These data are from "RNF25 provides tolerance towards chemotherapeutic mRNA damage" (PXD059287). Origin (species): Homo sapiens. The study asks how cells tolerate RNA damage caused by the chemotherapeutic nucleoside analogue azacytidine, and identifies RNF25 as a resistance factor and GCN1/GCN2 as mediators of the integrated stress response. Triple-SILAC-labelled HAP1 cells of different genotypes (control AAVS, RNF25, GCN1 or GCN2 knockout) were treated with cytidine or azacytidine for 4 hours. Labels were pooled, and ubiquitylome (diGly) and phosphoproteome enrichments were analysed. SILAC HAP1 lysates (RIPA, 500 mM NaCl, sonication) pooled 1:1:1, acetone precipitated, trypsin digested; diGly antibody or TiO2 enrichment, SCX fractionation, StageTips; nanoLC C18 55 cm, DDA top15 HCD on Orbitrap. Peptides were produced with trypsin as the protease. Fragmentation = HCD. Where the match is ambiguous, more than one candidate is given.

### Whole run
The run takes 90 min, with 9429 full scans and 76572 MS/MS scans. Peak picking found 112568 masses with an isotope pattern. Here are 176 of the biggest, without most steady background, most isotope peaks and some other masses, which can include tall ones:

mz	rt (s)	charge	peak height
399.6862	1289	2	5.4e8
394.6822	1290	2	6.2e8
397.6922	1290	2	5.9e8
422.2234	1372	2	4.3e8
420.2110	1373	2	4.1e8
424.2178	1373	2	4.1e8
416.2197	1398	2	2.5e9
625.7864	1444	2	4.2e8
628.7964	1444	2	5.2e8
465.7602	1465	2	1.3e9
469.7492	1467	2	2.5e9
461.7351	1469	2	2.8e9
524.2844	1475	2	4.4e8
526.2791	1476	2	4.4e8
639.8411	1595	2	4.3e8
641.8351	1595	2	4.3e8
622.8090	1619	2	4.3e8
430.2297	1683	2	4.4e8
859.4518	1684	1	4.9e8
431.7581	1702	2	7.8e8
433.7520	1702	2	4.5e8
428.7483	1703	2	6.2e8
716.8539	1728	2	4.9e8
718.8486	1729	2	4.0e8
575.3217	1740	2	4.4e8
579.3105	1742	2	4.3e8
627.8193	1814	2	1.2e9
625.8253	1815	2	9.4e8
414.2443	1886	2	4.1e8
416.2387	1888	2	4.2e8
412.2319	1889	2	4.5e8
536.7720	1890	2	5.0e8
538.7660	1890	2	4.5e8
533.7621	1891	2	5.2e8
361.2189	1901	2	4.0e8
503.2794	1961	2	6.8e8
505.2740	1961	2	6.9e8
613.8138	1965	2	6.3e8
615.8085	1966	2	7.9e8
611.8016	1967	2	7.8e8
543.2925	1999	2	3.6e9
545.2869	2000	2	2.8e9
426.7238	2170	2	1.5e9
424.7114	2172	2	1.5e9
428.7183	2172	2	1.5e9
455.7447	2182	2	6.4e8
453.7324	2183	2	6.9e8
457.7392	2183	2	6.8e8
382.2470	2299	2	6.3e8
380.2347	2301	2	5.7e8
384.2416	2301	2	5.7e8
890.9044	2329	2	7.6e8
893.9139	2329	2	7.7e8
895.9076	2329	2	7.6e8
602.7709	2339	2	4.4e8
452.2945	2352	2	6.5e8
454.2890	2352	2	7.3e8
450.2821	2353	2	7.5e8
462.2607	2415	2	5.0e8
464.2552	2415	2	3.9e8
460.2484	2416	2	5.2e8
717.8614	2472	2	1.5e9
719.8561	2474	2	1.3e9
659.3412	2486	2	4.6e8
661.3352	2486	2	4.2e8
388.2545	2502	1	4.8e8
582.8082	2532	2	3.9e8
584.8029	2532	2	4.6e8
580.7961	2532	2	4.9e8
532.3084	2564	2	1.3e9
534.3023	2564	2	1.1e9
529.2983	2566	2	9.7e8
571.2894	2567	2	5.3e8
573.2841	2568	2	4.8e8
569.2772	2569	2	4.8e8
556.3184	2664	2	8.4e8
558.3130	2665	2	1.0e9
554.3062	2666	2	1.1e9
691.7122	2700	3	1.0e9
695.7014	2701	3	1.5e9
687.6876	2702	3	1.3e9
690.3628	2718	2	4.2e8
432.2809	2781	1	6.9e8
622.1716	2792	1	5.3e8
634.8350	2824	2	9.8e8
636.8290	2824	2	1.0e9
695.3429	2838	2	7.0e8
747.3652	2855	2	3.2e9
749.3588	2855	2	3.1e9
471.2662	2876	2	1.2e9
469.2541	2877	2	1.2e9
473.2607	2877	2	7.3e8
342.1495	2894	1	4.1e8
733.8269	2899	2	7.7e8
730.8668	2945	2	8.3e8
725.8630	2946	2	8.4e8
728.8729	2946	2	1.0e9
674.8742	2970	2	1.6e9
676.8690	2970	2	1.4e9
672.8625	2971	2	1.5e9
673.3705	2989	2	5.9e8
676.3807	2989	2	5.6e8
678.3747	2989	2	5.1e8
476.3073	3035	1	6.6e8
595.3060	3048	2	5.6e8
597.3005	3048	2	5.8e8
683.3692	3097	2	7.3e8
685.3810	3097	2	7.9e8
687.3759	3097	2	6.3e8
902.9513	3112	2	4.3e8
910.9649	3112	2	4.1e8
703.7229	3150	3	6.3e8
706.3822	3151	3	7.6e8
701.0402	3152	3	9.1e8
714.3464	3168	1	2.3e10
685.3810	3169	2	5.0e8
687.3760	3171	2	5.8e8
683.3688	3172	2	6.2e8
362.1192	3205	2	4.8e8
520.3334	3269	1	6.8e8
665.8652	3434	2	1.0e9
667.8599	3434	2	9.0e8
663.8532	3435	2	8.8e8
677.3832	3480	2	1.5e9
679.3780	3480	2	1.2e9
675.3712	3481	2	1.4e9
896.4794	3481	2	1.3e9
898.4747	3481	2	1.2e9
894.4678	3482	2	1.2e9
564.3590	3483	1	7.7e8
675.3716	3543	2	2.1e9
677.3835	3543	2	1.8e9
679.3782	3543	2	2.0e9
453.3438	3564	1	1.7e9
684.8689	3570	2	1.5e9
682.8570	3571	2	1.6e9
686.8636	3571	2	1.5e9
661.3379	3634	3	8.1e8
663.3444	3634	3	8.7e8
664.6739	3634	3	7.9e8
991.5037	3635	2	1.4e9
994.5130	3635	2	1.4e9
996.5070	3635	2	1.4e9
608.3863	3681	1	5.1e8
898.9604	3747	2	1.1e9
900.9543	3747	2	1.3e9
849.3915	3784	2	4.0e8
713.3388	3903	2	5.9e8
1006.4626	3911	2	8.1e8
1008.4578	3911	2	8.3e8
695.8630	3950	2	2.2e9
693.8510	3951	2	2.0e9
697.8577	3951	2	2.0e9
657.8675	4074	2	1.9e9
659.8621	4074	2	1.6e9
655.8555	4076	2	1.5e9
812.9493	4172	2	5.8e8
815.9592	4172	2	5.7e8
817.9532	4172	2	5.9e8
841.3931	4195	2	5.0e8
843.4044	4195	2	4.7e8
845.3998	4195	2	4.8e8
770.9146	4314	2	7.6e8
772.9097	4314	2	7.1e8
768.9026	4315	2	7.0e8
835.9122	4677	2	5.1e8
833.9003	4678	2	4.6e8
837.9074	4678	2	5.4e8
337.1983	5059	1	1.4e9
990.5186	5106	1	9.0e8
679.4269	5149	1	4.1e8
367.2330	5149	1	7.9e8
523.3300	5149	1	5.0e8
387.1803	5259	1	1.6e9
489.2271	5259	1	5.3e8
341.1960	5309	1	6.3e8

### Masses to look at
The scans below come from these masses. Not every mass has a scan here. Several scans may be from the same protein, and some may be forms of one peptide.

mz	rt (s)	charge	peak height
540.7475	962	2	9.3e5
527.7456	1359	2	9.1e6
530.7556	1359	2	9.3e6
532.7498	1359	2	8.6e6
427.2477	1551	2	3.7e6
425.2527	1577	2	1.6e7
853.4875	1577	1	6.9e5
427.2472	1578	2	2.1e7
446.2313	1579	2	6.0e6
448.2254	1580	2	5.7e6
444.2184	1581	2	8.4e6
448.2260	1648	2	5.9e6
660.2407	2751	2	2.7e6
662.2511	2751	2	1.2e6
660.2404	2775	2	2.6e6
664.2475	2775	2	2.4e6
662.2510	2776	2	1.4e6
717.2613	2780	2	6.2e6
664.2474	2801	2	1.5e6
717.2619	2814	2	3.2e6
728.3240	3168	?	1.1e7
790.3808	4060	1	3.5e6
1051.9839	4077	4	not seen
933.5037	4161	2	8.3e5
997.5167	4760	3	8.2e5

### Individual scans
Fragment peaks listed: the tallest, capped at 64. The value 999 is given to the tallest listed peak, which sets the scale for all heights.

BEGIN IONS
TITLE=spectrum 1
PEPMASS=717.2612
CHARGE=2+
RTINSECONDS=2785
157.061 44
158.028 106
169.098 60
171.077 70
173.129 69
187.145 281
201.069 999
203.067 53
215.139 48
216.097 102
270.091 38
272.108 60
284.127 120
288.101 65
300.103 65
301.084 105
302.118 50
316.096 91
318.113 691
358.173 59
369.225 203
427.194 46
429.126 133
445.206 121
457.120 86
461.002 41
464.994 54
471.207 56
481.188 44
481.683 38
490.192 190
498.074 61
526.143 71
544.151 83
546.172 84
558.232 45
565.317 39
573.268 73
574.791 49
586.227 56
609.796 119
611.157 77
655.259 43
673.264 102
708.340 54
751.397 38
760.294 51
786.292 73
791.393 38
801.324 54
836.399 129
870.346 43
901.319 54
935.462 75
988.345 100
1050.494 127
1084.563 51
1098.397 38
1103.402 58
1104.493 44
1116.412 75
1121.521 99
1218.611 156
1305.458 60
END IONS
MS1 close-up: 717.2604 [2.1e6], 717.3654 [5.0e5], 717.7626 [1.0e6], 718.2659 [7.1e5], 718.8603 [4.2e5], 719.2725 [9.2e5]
Putative peptide: GASDK[+114.0429]C[+125.0477]SC[+125.0477]C[+125.0477]A [good]
Protein: Metallothionein-2 (MT2A, P02795)
Identified fragments:
216.10: b3
300.10: y2-H2O
318.11: y2
546.17: y3
573.27: b5
801.32: b6
870.35: b7-H2O
1098.40: b8-H2O
1103.40: y6
1116.41: b8
1305.46: y8

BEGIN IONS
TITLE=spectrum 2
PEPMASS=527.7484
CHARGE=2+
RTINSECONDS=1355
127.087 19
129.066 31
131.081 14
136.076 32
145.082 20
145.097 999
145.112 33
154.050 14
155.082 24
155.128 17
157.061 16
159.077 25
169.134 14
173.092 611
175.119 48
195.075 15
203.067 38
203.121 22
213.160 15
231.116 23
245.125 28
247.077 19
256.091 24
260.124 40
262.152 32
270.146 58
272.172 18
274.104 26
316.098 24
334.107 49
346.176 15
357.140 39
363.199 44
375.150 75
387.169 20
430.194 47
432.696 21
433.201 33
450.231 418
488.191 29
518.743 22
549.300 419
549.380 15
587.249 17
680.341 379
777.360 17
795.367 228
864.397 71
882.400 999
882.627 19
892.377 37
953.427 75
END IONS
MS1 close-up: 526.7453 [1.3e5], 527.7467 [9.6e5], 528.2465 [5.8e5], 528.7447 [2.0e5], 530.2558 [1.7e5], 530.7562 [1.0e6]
Putative peptide: TASDMVSTSR [firm]
Protein: 26S proteasome non-ATPase regulatory subunit 12 (PSMD12, O00232)
Identified fragments:
131.08: int AS-CO
145.10: a2
155.08: b2-H2O
159.08: int AS
173.09: b2
175.12: y1
203.07: int SD
203.12: int MV-CO
231.12: int MV
245.13: y2-NH3
247.08: int DM
256.09: int ASD-H2O
260.12: b3
262.15: y2
274.10: int ASD
316.10: int SDM-H2O
334.11: int SDM
346.18: y3-NH3
357.14: b4-H2O
363.20: y3
375.15: b4
432.70: y8-H2O 2+
433.20: y4-NH3
450.23: y4
518.74: prec-H2O 2+
549.30: y5
587.25: b6-H2O
680.34: y6
777.36: y7-H2O
795.37: y7
864.40: y8-H2O
882.40: y8

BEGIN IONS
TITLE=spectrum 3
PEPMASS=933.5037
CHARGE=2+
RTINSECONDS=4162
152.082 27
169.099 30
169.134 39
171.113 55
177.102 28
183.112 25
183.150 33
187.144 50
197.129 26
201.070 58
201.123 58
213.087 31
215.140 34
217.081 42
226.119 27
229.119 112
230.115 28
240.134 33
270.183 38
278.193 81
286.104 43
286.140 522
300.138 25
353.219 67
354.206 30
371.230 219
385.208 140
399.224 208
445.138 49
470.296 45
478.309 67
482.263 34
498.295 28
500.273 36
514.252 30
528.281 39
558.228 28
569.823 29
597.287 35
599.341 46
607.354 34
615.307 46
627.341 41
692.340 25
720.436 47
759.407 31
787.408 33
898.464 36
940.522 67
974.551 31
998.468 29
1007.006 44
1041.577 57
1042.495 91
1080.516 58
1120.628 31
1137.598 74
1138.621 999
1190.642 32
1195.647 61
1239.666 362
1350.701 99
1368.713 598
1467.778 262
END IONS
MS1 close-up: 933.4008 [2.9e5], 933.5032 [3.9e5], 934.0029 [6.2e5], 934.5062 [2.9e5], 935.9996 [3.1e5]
Putative peptide: LDGLVETPTGYIESLPR[Label:13C(6)] [firm]
Protein: Nucleosome assembly protein 1-like 1 (NAP1L1, P55209)
Identified fragments:
171.11: int GL
201.12: a2
217.08: int ES
229.12: b2
270.18: int GLV
278.19: y2
286.14: b3
371.23: a4
385.21: int DGLV
399.22: b4
470.30: a5
478.31: y4
498.30: b5
599.34: a6
607.35: y5
627.34: b6
720.44: y6
940.52: y8
1041.58: y9
1138.62: y10
1239.67: y11
1350.70: y12-H2O
1368.71: y12
1467.78: y13

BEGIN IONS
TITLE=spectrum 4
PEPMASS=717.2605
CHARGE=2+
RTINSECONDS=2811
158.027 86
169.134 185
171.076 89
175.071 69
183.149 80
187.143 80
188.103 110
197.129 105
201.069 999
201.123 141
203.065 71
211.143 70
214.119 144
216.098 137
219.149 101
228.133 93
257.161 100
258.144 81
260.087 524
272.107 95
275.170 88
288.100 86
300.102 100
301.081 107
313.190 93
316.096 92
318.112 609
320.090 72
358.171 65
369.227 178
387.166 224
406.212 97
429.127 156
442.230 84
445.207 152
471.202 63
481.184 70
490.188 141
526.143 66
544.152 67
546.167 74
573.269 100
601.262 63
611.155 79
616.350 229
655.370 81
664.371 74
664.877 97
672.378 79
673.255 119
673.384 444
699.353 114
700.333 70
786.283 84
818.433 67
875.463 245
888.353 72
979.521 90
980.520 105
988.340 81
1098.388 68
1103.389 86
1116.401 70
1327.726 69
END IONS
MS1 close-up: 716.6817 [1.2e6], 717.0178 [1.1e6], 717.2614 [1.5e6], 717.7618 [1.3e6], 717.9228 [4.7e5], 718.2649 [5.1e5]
The same precursor as scan 1 and at about the same time. Recurring here: scan 1's b3, b5, b8, y2, y3 and y6.
Putative peptide: GASDK[+114.0429]C[+125.0477]SC[+125.0477]C[+125.0477]A [good]
Protein: Metallothionein-2 (MT2A, P02795)
Identified fragments:
188.10: a3
216.10: b3
300.10: y2-H2O
318.11: y2
546.17: y3
573.27: b5
888.35: b7
1098.39: b8-H2O
1103.39: y6
1116.40: b8

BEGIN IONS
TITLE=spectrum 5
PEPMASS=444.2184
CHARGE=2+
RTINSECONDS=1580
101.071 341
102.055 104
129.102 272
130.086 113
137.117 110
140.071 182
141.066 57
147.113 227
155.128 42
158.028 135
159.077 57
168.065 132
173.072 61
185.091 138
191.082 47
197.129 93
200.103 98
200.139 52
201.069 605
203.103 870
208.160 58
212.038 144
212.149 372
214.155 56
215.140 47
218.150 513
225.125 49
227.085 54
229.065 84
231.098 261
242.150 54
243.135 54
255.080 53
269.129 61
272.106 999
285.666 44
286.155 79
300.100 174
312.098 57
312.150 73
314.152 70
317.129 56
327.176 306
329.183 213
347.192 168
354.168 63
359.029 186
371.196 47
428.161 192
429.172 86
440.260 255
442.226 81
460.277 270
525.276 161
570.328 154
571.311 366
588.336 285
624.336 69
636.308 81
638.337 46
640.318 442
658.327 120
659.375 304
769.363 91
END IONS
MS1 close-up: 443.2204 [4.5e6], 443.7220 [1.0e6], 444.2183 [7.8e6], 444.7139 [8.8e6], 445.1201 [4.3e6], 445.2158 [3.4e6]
Putative peptide: C[+125.0477]AQIEAK [good]
Protein: Nucleosome assembly protein 1-like 1 (NAP1L1, P55209)
Identified fragments:
101.07: imm(Q)
102.06: imm(E)
129.10: y1-H2O
130.09: y1-NH3
147.11: y1
200.10: int AQ
200.14: y2-H2O
201.07: a1
214.16: int QI-CO
215.14: int IE-CO
218.15: y2
225.13: int IE-H2O
242.15: int QI
243.14: int IE
272.11: a2
285.67: y5-H2O 2+
286.16: y5-NH3 2+
300.10: b2
329.18: y3-H2O
347.19: y3
371.20: int QIE
428.16: b3
460.28: y4
570.33: y5-H2O
571.31: y5-NH3
588.34: y5
659.38: y6

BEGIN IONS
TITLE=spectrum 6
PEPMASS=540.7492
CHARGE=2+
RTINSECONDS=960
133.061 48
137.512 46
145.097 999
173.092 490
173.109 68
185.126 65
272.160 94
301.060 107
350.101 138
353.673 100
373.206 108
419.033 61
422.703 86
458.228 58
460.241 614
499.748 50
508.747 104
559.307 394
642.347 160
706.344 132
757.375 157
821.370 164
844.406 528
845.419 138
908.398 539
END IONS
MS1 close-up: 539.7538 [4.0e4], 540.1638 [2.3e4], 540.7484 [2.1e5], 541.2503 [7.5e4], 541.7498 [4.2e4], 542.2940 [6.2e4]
Against scan 2, this peptide measures about 26.00 Da heavier. Recurring here: that scan's b2. Shifted by that mass: scan 2's y6 to 706.34, y7 to 821.37, y8 to 908.40.
Putative peptide: TASDM[Oxidation]VSTSR[Label:13C(6)15N(4)] [firm]
Protein: 26S proteasome non-ATPase regulatory subunit 12 (PSMD12, O00232)
Identified fragments:
145.10: a2
173.09: b2
185.13: y1
272.16: y2
350.10: int SDM[Oxidation]
353.67: y6 2+
373.21: y3
460.24: y4
508.75: prec-CH4SO 2+
559.31: y5
642.35: y6-CH4SO
706.34: y6
757.38: y7-CH4SO
821.37: y7
844.41: y8-CH4SO
908.40: y8

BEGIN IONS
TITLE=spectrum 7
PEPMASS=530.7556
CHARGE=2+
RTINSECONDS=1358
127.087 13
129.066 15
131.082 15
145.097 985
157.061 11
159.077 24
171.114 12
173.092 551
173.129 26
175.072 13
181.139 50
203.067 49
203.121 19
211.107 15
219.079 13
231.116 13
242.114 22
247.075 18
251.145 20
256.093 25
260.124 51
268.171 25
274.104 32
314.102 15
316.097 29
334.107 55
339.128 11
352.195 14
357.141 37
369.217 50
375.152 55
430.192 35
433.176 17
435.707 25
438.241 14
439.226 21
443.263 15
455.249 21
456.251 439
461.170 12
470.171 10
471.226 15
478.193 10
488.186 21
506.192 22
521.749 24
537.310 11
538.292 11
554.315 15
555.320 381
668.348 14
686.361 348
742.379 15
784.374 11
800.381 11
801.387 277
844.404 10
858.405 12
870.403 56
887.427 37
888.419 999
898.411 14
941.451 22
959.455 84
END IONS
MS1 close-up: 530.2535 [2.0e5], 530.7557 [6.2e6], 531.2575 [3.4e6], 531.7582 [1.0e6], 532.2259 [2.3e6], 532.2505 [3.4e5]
Relative to scan 2, this peptide measures about 6.01 Da heavier. Shared peaks include scan 2's b2, b3 and b4. Moved by the same mass: scan 2's y1 to 181.14, y2 to 268.17, y3 to 369.22, y4 to 456.25, y5 to 555.32.
Putative peptide: TASDMVSTSR[Label:13C(6)] [firm]
Protein: 26S proteasome non-ATPase regulatory subunit 12 (PSMD12, O00232)
Identified fragments:
131.08: int AS-CO
145.10: a2
159.08: int AS
173.09: b2
175.07: int SD-CO
181.14: y1
203.07: int SD
203.12: int MV-CO
219.08: int DM-CO
231.12: int MV
242.11: b3-H2O
247.08: int DM
251.15: y2-NH3
256.09: int ASD-H2O
260.12: b3
268.17: y2
274.10: int ASD
316.10: int SDM-H2O
334.11: int SDM
352.20: y3-NH3
357.14: b4-H2O
369.22: y3
375.15: b4
433.18: int SDMV
435.71: y8-H2O 2+
438.24: y4-H2O
439.23: y4-NH3
456.25: y4
471.23: y9-H2O 2+
488.19: b5-H2O
506.19: b5
521.75: prec-H2O 2+
537.31: y5-H2O
538.29: y5-NH3
555.32: y5
668.35: y6-H2O
686.36: y6
801.39: y7
870.40: y8-H2O
888.42: y8
941.45: y9-H2O
959.46: y9

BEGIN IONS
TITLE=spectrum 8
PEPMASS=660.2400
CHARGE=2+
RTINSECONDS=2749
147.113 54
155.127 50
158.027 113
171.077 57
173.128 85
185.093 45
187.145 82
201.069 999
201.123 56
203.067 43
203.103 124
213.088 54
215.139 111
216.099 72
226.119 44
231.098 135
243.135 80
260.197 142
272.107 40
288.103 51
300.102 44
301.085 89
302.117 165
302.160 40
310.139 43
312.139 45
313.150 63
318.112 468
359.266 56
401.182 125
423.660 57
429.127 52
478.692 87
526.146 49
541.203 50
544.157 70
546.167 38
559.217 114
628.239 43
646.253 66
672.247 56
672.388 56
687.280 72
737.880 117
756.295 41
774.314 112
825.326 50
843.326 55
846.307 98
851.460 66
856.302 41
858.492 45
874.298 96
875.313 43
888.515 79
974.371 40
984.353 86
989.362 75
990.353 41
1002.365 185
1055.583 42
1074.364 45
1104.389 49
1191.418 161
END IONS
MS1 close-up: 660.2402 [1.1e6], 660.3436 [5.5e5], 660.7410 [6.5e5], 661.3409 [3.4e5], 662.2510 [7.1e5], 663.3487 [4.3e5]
Against scan 4, this peptide measures about 114.04 Da lighter. The peaks in common include that scan's b3, y2 and y3. Shifted by that mass: scan 4's b7 to 774.31, b8 to 1002.37, y6 to 989.36.
Putative peptide: GASDKC[+125.0477]SC[+125.0477]C[+125.0477]A [good]
Protein: Metallothionein-2 (MT2A, P02795)
Identified fragments:
216.10: b3
300.10: y2-H2O
318.11: y2
526.15: int C[+125.0477]SC[+125.0477]-H2O
544.16: int C[+125.0477]SC[+125.0477]
546.17: y3
559.22: int SDKC[+125.0477]
672.25: int KC[+125.0477]SC[+125.0477]
687.28: b6
756.30: b7-H2O
774.31: b7
974.37: a8
984.35: b8-H2O
989.36: y6
1002.37: b8
1104.39: y7
1191.42: y8

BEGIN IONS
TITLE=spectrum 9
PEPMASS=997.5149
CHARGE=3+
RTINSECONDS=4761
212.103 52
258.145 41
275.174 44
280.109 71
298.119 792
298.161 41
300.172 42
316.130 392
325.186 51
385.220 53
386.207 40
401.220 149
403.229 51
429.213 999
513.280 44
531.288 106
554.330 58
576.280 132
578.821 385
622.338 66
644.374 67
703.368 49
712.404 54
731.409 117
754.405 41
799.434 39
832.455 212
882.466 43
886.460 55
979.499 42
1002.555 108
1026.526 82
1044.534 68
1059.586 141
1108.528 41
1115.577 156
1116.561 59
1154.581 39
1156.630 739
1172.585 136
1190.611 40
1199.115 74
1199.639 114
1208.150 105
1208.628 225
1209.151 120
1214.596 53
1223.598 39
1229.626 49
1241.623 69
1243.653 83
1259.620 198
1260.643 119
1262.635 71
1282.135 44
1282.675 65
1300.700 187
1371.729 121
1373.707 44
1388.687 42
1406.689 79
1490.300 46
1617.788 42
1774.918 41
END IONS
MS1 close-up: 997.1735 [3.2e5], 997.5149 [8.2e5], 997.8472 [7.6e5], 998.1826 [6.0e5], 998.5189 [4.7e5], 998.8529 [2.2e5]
Putative peptide: [Acetyl]-SWLFPLTK[GG]SASSSAAGSPGGLTSLQQQK [firm]
Protein: Vacuolar protein sorting-associated protein 37A (VPS37A, Q8NEZ2)
Identified fragments:
212.10: int PGG
258.15: y2-NH3
275.17: y2
298.12: b2-H2O
300.17: int WL
316.13: b2
325.19: int PGGL
385.22: y3-H2O
386.21: y3-NH3
401.22: a3
403.23: y3
429.21: b3
513.28: y4-H2O
531.29: y4
554.33: int PLTK[GG]
576.28: b4
578.82: y11 2+
622.34: y12 2+
644.37: y5
712.40: int PLTK[GG]SA
731.41: y6
832.46: y7
1002.56: y9
1059.59: y10
1156.63: y11
1199.12: y24-H2O 2+
1208.15: y24 2+
1243.65: y12
1282.68: y13-H2O
1300.70: y13
1371.73: y14
1774.92: y19

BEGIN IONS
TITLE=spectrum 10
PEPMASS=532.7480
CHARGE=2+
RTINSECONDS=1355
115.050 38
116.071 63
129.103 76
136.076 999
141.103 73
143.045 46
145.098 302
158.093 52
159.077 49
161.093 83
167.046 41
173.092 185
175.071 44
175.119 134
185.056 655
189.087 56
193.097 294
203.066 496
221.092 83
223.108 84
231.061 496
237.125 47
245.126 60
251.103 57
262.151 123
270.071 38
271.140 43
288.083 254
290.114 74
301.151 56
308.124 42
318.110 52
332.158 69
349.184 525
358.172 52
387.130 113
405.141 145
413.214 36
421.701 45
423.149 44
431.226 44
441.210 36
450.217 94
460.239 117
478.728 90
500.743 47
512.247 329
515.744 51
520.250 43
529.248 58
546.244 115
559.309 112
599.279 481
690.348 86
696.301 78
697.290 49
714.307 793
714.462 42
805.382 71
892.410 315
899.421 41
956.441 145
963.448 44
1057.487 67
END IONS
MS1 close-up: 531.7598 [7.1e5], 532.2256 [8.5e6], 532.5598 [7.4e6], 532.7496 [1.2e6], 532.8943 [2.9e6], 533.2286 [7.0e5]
Against scan 2, this peptide measures about 10.00 Da heavier. The peaks in common include that scan's b2. Shifted by that mass: that scan's y4 to 460.24, y5 to 559.31, y6 to 690.35, y7 to 805.38, y8 to 892.41.
Putative peptide: TASDMVSTSR[Label:13C(6)15N(4)] [good]
Protein: 26S proteasome non-ATPase regulatory subunit 12 (PSMD12, O00232)
Identified fragments:
145.10: a2
173.09: b2
460.24: y4
559.31: y5
690.35: y6
805.38: y7
892.41: y8
963.45: y9

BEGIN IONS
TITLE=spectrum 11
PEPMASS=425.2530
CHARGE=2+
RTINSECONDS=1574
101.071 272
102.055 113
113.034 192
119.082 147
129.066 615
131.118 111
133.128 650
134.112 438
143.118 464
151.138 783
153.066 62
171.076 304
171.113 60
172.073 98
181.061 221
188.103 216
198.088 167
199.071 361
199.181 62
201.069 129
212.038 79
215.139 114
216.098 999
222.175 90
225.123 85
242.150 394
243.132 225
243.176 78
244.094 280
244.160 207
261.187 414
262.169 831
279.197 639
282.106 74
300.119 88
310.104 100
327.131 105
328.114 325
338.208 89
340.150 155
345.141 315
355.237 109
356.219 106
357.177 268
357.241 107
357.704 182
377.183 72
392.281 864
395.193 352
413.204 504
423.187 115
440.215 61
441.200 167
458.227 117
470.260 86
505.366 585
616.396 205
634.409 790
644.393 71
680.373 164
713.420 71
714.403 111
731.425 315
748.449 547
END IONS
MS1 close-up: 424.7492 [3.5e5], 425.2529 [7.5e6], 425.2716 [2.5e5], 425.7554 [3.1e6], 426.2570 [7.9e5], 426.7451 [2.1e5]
Putative peptide: TNELLQK[Label:2H(4)] [firm]
Protein: Uracil-DNA glycosylase (UNG, P13051)
Identified fragments:
101.07: imm(Q)
102.06: imm(E)
133.13: y1-H2O
134.11: y1-NH3
151.14: y1
188.10: a2
198.09: b2-H2O
199.07: b2-NH3
215.14: int EL-CO
216.10: b2
225.12: int EL-H2O
242.15: int LQ
243.13: int EL
244.09: int NE
261.19: y2-H2O
262.17: y2-NH3
279.20: y2
327.13: b3-H2O
328.11: b3-NH3
338.21: int ELL-H2O
345.14: b3
355.24: int LLQ
356.22: int ELL
357.18: int NEL
392.28: y3
440.22: b4-H2O
441.20: b4-NH3
458.23: b4
470.26: int NELL
505.37: y4
616.40: y5-H2O
634.41: y5
731.43: y6-NH3
748.45: y6

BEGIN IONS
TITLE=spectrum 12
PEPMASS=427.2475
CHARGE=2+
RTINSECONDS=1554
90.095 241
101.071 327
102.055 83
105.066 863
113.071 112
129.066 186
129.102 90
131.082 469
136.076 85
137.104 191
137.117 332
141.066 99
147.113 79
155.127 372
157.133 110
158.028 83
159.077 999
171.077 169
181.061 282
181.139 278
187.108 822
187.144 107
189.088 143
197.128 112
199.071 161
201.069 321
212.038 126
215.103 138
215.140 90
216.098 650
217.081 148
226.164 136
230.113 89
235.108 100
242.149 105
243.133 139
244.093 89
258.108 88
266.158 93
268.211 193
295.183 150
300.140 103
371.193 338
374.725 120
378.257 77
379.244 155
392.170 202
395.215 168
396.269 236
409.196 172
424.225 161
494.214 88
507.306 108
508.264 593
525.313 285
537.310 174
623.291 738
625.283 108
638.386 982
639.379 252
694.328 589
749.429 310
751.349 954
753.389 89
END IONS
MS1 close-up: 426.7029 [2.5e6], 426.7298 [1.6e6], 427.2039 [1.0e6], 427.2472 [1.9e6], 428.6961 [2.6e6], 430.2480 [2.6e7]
Against scan 11, this peptide measures about 3.99 Da heavier. Shared peaks include scan 11's b2. Moved by the same mass: scan 11's y1 to 155.13, y3 to 396.27, y5 to 638.39.
Putative peptide: TNELLQK[Label:13C(6)15N(2)] [fair]; or TNLELQK[Label:13C(6)15N(2)] [speculative]
Protein: Uracil-DNA glycosylase (UNG, P13051), if the peptide is right
Identified fragments for the first candidate:
101.07: imm(Q)
102.06: imm(E)
137.12: y1-H2O
155.13: y1
199.07: b2-NH3
216.10: b2
266.16: y2-NH3
378.26: y3-H2O
379.24: y3-NH3
396.27: y3
638.39: y5

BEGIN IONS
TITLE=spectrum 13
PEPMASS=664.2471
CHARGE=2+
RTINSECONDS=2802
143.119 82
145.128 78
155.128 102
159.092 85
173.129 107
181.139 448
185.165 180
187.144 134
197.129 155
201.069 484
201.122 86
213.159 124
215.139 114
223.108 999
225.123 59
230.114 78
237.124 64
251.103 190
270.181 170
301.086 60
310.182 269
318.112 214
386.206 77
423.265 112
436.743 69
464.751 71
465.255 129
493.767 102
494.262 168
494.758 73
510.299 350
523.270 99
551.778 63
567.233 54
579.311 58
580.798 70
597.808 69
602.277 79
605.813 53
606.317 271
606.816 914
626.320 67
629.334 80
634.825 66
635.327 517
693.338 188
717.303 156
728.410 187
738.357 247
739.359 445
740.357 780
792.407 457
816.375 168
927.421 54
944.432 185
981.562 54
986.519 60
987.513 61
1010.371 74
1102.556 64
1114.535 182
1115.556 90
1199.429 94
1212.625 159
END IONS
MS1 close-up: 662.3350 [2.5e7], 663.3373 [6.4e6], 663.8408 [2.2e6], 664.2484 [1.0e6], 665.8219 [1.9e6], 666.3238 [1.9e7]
Putative peptide: unidentified

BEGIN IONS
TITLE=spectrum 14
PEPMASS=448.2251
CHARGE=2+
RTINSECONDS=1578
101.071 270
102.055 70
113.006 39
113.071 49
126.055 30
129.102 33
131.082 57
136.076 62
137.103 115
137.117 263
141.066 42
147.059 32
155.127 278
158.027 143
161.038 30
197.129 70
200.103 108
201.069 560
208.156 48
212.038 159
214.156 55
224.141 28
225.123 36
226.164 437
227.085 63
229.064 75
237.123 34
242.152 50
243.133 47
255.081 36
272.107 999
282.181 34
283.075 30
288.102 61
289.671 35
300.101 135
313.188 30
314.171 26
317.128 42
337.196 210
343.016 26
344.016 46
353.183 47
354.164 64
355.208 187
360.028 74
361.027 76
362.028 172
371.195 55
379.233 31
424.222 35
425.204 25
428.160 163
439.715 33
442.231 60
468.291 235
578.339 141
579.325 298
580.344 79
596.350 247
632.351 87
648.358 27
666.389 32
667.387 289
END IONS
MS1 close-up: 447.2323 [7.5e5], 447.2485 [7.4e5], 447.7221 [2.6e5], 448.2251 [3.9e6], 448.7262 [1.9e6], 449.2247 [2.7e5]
Relative to scan 5, the neutral mass is about 8.01 Da heavier. Shared peaks include that scan's b2 and b3. Moved by the same mass: that scan's y1 to 155.13, y2 to 226.16, y3 to 355.21, y4 to 468.29, y5 to 596.35.
Putative peptide: C[+125.0477]AQIEAK[+8.0142] [good]
Protein: Nucleosome assembly protein 1-like 1 (NAP1L1, P55209)
Identified fragments:
101.07: imm(Q)
102.06: imm(E)
137.12: y1-H2O
155.13: y1
200.10: int AQ
201.07: a1
214.16: int QI-CO
225.12: int IE-H2O
226.16: y2
242.15: int QI
243.13: int IE
272.11: a2
289.67: y5-H2O 2+
300.10: b2
313.19: int AQI
314.17: int IEA
337.20: y3-H2O
353.18: int QIE-H2O
355.21: y3
371.20: int QIE
428.16: b3
439.72: prec-NH3 2+
442.23: int AQIE
468.29: y4
578.34: y5-H2O
579.33: y5-NH3
596.35: y5
667.39: y6

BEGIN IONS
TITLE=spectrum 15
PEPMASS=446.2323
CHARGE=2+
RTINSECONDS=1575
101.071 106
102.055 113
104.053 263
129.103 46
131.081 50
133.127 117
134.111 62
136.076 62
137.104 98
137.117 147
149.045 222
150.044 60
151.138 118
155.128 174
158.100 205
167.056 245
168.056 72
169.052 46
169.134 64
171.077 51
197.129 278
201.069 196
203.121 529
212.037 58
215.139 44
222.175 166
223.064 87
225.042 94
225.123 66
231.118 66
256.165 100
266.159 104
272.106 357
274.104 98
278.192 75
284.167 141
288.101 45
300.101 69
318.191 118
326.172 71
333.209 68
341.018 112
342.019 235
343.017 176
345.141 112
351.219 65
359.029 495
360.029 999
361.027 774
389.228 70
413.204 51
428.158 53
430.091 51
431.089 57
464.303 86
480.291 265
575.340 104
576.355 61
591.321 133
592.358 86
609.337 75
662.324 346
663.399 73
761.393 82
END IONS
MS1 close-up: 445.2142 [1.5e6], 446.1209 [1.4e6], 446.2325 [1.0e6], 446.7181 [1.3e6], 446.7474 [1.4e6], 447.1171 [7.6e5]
Against scan 5, this peptide measures about 4.03 Da heavier. Shared peaks include scan 5's b2 and b3. Moved by the same mass: scan 5's y1 to 151.14, y2 to 222.18, y3 to 351.22, y4 to 464.30, y5 to 592.36.
Putative peptide: C[+125.0477]AQIEAK[+4.0251] [good]
Protein: Nucleosome assembly protein 1-like 1 (NAP1L1, P55209)
Identified fragments:
101.07: imm(Q)
102.06: imm(E)
133.13: y1-H2O
134.11: y1-NH3
151.14: y1
201.07: a1
222.18: y2
272.11: a2
300.10: b2
333.21: y3-H2O
351.22: y3
428.16: b3
464.30: y4
575.34: y5-NH3
592.36: y5
663.40: y6

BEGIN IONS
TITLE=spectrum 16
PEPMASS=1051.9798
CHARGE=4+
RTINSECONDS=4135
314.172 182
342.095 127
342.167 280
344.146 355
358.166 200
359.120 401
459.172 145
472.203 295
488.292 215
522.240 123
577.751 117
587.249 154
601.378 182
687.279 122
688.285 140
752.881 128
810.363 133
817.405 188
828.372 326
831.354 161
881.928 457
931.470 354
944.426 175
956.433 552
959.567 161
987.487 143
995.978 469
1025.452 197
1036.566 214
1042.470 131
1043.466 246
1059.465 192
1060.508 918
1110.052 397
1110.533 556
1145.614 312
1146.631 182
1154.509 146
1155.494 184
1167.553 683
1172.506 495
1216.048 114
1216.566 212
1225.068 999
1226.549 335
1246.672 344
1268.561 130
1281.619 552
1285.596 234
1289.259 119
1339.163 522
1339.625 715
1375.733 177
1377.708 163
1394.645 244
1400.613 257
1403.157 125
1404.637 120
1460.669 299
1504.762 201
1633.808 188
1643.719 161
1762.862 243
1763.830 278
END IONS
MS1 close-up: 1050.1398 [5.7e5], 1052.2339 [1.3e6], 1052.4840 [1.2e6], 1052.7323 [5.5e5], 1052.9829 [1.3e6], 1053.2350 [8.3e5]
Putative peptide: [Acetyl]-ADIDNKEQSELDQDLDDVEEVEEEETGEETKLK[GG]AR [firm]
Protein: Nucleosome assembly protein 1-like 1 (NAP1L1, P55209)
Identified fragments:
314.17: a3
342.17: b3
344.15: int DID
359.12: int DQD
459.17: int DLDD
472.20: int LDQD
488.29: y3
522.24: b9 2+
577.75: b10-H2O 2+
601.38: y4
752.88: y12 2+
810.36: b7-H2O
817.41: y13 2+
828.37: b7
881.93: y14 2+
931.47: y15 2+
956.43: b8
959.57: y7
987.49: y16-NH3 2+
995.98: y16 2+
1025.45: b9-H2O
1043.47: b9
1060.51: y17 2+
1110.05: y18 2+
1145.61: y9
1154.51: b10-H2O
1155.49: b10-NH3
1167.55: y19 2+
1172.51: b10
1216.05: y20-H2O 2+
1216.57: y20-NH3 2+
1225.07: y20 2+
1246.67: y10
1268.56: b11-NH3
1281.62: y21 2+
1285.60: b11
1375.73: y11
1394.65: y23-NH3 2+
1400.61: b12
1403.16: y23 2+
1460.67: y24 2+
1504.76: y12
1633.81: y13
1643.72: b14
1762.86: y14

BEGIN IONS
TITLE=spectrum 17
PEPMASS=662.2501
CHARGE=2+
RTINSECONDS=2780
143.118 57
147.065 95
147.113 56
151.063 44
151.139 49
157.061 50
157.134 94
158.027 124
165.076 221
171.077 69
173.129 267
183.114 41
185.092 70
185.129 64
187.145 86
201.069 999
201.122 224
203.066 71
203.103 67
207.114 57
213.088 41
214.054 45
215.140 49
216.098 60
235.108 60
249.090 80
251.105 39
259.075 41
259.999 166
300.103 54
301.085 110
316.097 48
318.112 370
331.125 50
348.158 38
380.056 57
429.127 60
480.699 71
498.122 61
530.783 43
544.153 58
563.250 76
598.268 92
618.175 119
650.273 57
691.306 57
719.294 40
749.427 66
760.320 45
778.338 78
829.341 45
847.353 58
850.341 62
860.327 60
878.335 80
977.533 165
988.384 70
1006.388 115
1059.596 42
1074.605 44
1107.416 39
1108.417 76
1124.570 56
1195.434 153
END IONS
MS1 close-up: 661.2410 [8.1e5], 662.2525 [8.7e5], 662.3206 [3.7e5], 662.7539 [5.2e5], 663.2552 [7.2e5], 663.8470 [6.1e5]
Compared with scan 8, the neutral mass is about 4.02 Da heavier. The peaks in common include scan 8's b3 and y2. Shifted by that mass: scan 8's b6 to 691.31, b7 to 778.34, b8 to 1006.39, y7 to 1108.42, y8 to 1195.43.
Putative peptide: GASDK[+4.0251]C[+125.0477]SC[+125.0477]C[+125.0477]A [fair]
Protein: Metallothionein-2 (MT2A, P02795), if the peptide is right
Identified fragments:
216.10: b3
300.10: y2-H2O
318.11: y2
331.13: b4
691.31: b6
760.32: b7-H2O
778.34: b7
988.38: b8-H2O
1006.39: b8
1108.42: y7
1195.43: y8

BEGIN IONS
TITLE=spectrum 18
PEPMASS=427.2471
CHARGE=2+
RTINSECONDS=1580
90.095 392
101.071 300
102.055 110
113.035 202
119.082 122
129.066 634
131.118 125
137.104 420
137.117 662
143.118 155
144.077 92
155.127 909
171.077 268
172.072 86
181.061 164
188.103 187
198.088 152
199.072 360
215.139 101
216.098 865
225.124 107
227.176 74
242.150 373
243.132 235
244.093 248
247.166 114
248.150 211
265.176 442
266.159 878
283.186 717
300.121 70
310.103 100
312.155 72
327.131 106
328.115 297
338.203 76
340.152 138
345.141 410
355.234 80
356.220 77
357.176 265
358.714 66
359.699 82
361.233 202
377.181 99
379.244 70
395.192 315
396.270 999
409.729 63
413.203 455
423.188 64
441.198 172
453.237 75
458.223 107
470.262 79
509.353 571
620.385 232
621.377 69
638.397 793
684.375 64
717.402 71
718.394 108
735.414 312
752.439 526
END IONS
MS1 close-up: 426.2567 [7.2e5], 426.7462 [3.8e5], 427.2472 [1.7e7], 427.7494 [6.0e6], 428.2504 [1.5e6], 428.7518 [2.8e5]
Compared with scan 11, this peptide measures about 3.99 Da heavier. Shared peaks include scan 11's b2, b3 and b4. Moved by the same mass: scan 11's y1 to 155.13, y2 to 283.19, y3 to 396.27, y4 to 509.35, y5 to 638.40.
Putative peptide: TNELLQK[Label:13C(6)15N(2)] [firm]
Protein: Uracil-DNA glycosylase (UNG, P13051)
Identified fragments:
101.07: imm(Q)
102.06: imm(E)
137.12: y1-H2O
155.13: y1
188.10: a2
198.09: b2-H2O
199.07: b2-NH3
215.14: int EL-CO
216.10: b2
225.12: int EL-H2O
227.18: int LL
242.15: int LQ
243.13: int EL
244.09: int NE
265.18: y2-H2O
266.16: y2-NH3
283.19: y2
327.13: b3-H2O
328.12: b3-NH3
345.14: b3
355.23: int LLQ
356.22: int ELL
357.18: int NEL
379.24: y3-NH3
396.27: y3
441.20: b4-NH3
458.22: b4
470.26: int NELL
509.35: y4
620.39: y5-H2O
638.40: y5
735.41: y6-NH3
752.44: y6

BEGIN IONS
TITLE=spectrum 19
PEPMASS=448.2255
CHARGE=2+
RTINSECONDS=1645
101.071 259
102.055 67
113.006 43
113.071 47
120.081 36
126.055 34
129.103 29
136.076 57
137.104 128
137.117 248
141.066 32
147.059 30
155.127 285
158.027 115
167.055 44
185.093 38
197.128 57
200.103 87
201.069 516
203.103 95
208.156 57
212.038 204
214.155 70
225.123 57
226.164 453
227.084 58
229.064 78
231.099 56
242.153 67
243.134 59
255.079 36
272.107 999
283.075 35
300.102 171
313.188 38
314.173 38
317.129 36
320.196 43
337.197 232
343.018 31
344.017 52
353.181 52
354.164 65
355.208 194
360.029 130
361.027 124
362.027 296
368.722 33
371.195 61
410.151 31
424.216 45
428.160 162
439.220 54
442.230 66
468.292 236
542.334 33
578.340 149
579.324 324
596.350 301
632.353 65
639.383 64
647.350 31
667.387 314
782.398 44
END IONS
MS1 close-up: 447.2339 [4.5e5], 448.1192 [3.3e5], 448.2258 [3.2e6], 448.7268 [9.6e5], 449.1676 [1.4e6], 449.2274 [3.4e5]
Same precursor as scan 14. Recurring here: that scan's b2, b3, y1, y2, y3, y4, y5 and y6.
Putative peptide: C[+125.0477]AQIEAK[+8.0142] [good]
Protein: Nucleosome assembly protein 1-like 1 (NAP1L1, P55209)
Identified fragments:
101.07: imm(Q)
102.06: imm(E)
137.12: y1-H2O
155.13: y1
200.10: int AQ
201.07: a1
208.16: y2-H2O
225.12: int IE-H2O
226.16: y2
243.13: int IE
272.11: a2
300.10: b2
313.19: int AQI
314.17: int IEA
337.20: y3-H2O
353.18: int QIE-H2O
355.21: y3
371.20: int QIE
410.15: b3-H2O
428.16: b3
439.22: prec-H2O 2+
442.23: int AQIE
468.29: y4
578.34: y5-H2O
579.32: y5-NH3
596.35: y5
667.39: y6

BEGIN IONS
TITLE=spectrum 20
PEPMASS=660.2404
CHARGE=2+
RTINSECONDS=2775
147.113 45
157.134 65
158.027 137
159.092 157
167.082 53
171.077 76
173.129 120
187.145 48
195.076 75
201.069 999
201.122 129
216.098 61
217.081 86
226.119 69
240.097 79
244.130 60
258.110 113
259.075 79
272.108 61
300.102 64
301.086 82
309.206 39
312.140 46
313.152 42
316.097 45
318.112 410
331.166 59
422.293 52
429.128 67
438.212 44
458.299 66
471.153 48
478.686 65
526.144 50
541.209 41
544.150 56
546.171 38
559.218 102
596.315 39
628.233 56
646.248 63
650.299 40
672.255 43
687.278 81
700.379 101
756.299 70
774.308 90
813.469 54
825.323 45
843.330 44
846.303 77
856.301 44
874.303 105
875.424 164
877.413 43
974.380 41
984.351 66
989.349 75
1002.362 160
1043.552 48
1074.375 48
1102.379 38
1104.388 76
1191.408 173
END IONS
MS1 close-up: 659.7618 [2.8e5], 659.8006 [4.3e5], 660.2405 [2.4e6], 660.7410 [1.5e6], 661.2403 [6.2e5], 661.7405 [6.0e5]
Same precursor as scan 8 and at about the same time. Shared peaks include that scan's b6, b7, b8, y2, y3, y6, y7 and y8.
Putative peptide: GASDKC[+125.0477]SC[+125.0477]C[+125.0477]A [good]
Protein: Metallothionein-2 (MT2A, P02795)
Identified fragments:
216.10: b3
300.10: y2-H2O
318.11: y2
526.14: int C[+125.0477]SC[+125.0477]-H2O
544.15: int C[+125.0477]SC[+125.0477]
546.17: y3
559.22: int SDKC[+125.0477]
687.28: b6
756.30: b7-H2O
774.31: b7
984.35: b8-H2O
989.35: y6
1002.36: b8
1104.39: y7
1191.41: y8

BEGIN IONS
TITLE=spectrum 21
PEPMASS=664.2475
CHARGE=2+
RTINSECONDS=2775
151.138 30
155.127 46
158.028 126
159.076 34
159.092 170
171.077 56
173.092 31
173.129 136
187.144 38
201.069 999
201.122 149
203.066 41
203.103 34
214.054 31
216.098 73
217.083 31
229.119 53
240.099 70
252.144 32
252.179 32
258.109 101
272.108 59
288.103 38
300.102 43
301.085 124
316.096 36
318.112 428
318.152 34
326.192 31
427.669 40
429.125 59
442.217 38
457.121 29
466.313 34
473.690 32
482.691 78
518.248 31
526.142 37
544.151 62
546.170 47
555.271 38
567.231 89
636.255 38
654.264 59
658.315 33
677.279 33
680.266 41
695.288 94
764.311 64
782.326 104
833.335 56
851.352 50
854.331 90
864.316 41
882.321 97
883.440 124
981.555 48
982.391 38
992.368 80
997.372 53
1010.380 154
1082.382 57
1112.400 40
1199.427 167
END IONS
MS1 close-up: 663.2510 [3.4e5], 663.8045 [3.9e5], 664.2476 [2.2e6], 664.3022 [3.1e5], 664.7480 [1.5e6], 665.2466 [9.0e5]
Against scan 20, the neutral mass is about 8.01 Da heavier. Shared peaks include that scan's b3, y2 and y3. Shifted by that mass: that scan's b6 to 695.29, b7 to 782.33, b8 to 1010.38, y6 to 997.37, y7 to 1112.40.
Putative peptide: GASDK[+8.0142]C[+125.0477]SC[+125.0477]C[+125.0477]A [good]
Protein: Metallothionein-2 (MT2A, P02795)
Identified fragments:
216.10: b3
300.10: y2-H2O
318.11: y2
526.14: int C[+125.0477]SC[+125.0477]-H2O
544.15: int C[+125.0477]SC[+125.0477]
546.17: y3
567.23: int SDK[+8.0142]C[+125.0477]
677.28: b6-H2O
680.27: int K[+8.0142]C[+125.0477]SC[+125.0477]
695.29: b6
764.31: b7-H2O
782.33: b7
982.39: a8
992.37: b8-H2O
997.37: y6
1010.38: b8
1112.40: y7
1199.43: y8

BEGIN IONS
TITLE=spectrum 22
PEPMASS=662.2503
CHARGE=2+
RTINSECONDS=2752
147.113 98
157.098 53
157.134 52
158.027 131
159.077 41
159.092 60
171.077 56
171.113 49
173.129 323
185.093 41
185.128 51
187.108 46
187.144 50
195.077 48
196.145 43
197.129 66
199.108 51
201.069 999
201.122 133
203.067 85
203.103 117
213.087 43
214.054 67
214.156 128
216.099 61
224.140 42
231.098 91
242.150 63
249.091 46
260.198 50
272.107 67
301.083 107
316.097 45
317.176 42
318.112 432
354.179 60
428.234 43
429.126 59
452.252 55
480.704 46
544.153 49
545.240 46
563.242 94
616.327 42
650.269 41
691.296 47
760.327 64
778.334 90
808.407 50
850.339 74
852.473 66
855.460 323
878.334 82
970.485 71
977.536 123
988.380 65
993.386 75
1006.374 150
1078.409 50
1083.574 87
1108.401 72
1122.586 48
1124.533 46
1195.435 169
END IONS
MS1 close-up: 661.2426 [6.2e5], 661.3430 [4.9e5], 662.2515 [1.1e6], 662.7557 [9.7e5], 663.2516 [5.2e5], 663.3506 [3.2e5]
Compared with scan 20, this peptide measures about 4.02 Da heavier. The peaks in common include that scan's b3 and y2. Shifted by that mass: scan 20's b6 to 691.30, b7 to 778.33, b8 to 1006.37, y6 to 993.39, y7 to 1108.40.
Putative peptide: GASDK[+4.0251]C[+125.0477]SC[+125.0477]C[+125.0477]A [good]
Protein: Metallothionein-2 (MT2A, P02795)
Identified fragments:
216.10: b3
318.11: y2
691.30: b6
760.33: b7-H2O
778.33: b7
988.38: b8-H2O
993.39: y6
1006.37: b8
1108.40: y7
1195.44: y8

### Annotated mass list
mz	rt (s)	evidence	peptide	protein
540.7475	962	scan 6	TASDM[Oxidation]VSTSR[Label:13C(6)15N(4)]	PSMD12
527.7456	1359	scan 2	TASDMVSTSR	PSMD12
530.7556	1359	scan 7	TASDMVSTSR[Label:13C(6)]	PSMD12
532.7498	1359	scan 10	TASDMVSTSR[Label:13C(6)15N(4)]	PSMD12
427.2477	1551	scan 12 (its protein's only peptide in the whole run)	TNELLQK[Label:13C(6)15N(2)] (uncertain)	UNG, if the peptide is right (rests on one peptide)
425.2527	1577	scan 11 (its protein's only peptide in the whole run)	TNELLQK[Label:2H(4)]	UNG (rests on one peptide)
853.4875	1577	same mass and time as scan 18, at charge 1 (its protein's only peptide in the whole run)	TNELLQK[Label:13C(6)15N(2)]	UNG (rests on one peptide)
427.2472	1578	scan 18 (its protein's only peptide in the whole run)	TNELLQK[Label:13C(6)15N(2)]	UNG (rests on one peptide)
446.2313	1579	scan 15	C[+125.0477]AQIEAK[+4.0251]	NAP1L1
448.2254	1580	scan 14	C[+125.0477]AQIEAK[+8.0142]	NAP1L1
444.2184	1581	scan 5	C[+125.0477]AQIEAK	NAP1L1
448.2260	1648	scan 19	C[+125.0477]AQIEAK[+8.0142]	NAP1L1
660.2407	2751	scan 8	GASDKC[+125.0477]SC[+125.0477]C[+125.0477]A	MT2A
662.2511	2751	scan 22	GASDK[+4.0251]C[+125.0477]SC[+125.0477]C[+125.0477]A	MT2A
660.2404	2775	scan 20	GASDKC[+125.0477]SC[+125.0477]C[+125.0477]A	MT2A
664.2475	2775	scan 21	GASDK[+8.0142]C[+125.0477]SC[+125.0477]C[+125.0477]A	MT2A
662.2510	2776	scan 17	GASDK[+4.0251]C[+125.0477]SC[+125.0477]C[+125.0477]A (uncertain)	MT2A, if the peptide is right
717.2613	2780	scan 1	GASDK[+114.0429]C[+125.0477]SC[+125.0477]C[+125.0477]A	MT2A
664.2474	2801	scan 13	unknown	-
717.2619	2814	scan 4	GASDK[+114.0429]C[+125.0477]SC[+125.0477]C[+125.0477]A	MT2A
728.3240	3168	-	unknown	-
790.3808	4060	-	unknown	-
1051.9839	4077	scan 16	[Acetyl]-ADIDNKEQSELDQDLDDVEEVEEEETGEETKLK[GG]AR	NAP1L1
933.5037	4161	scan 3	LDGLVETPTGYIESLPR[Label:13C(6)]	NAP1L1
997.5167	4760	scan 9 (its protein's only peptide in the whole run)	[Acetyl]-SWLFPLTK[GG]SASSSAAGSPGGLTSLQQQK	VPS37A (rests on one peptide)

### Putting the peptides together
- Scans 3, 5, 14, 15, 16 and 19: 3 peptides of Nucleosome assembly protein 1-like 1 (NAP1L1, P55209). These scans cover residues 2-36, 56-72 and 88-94 of its 391 residues.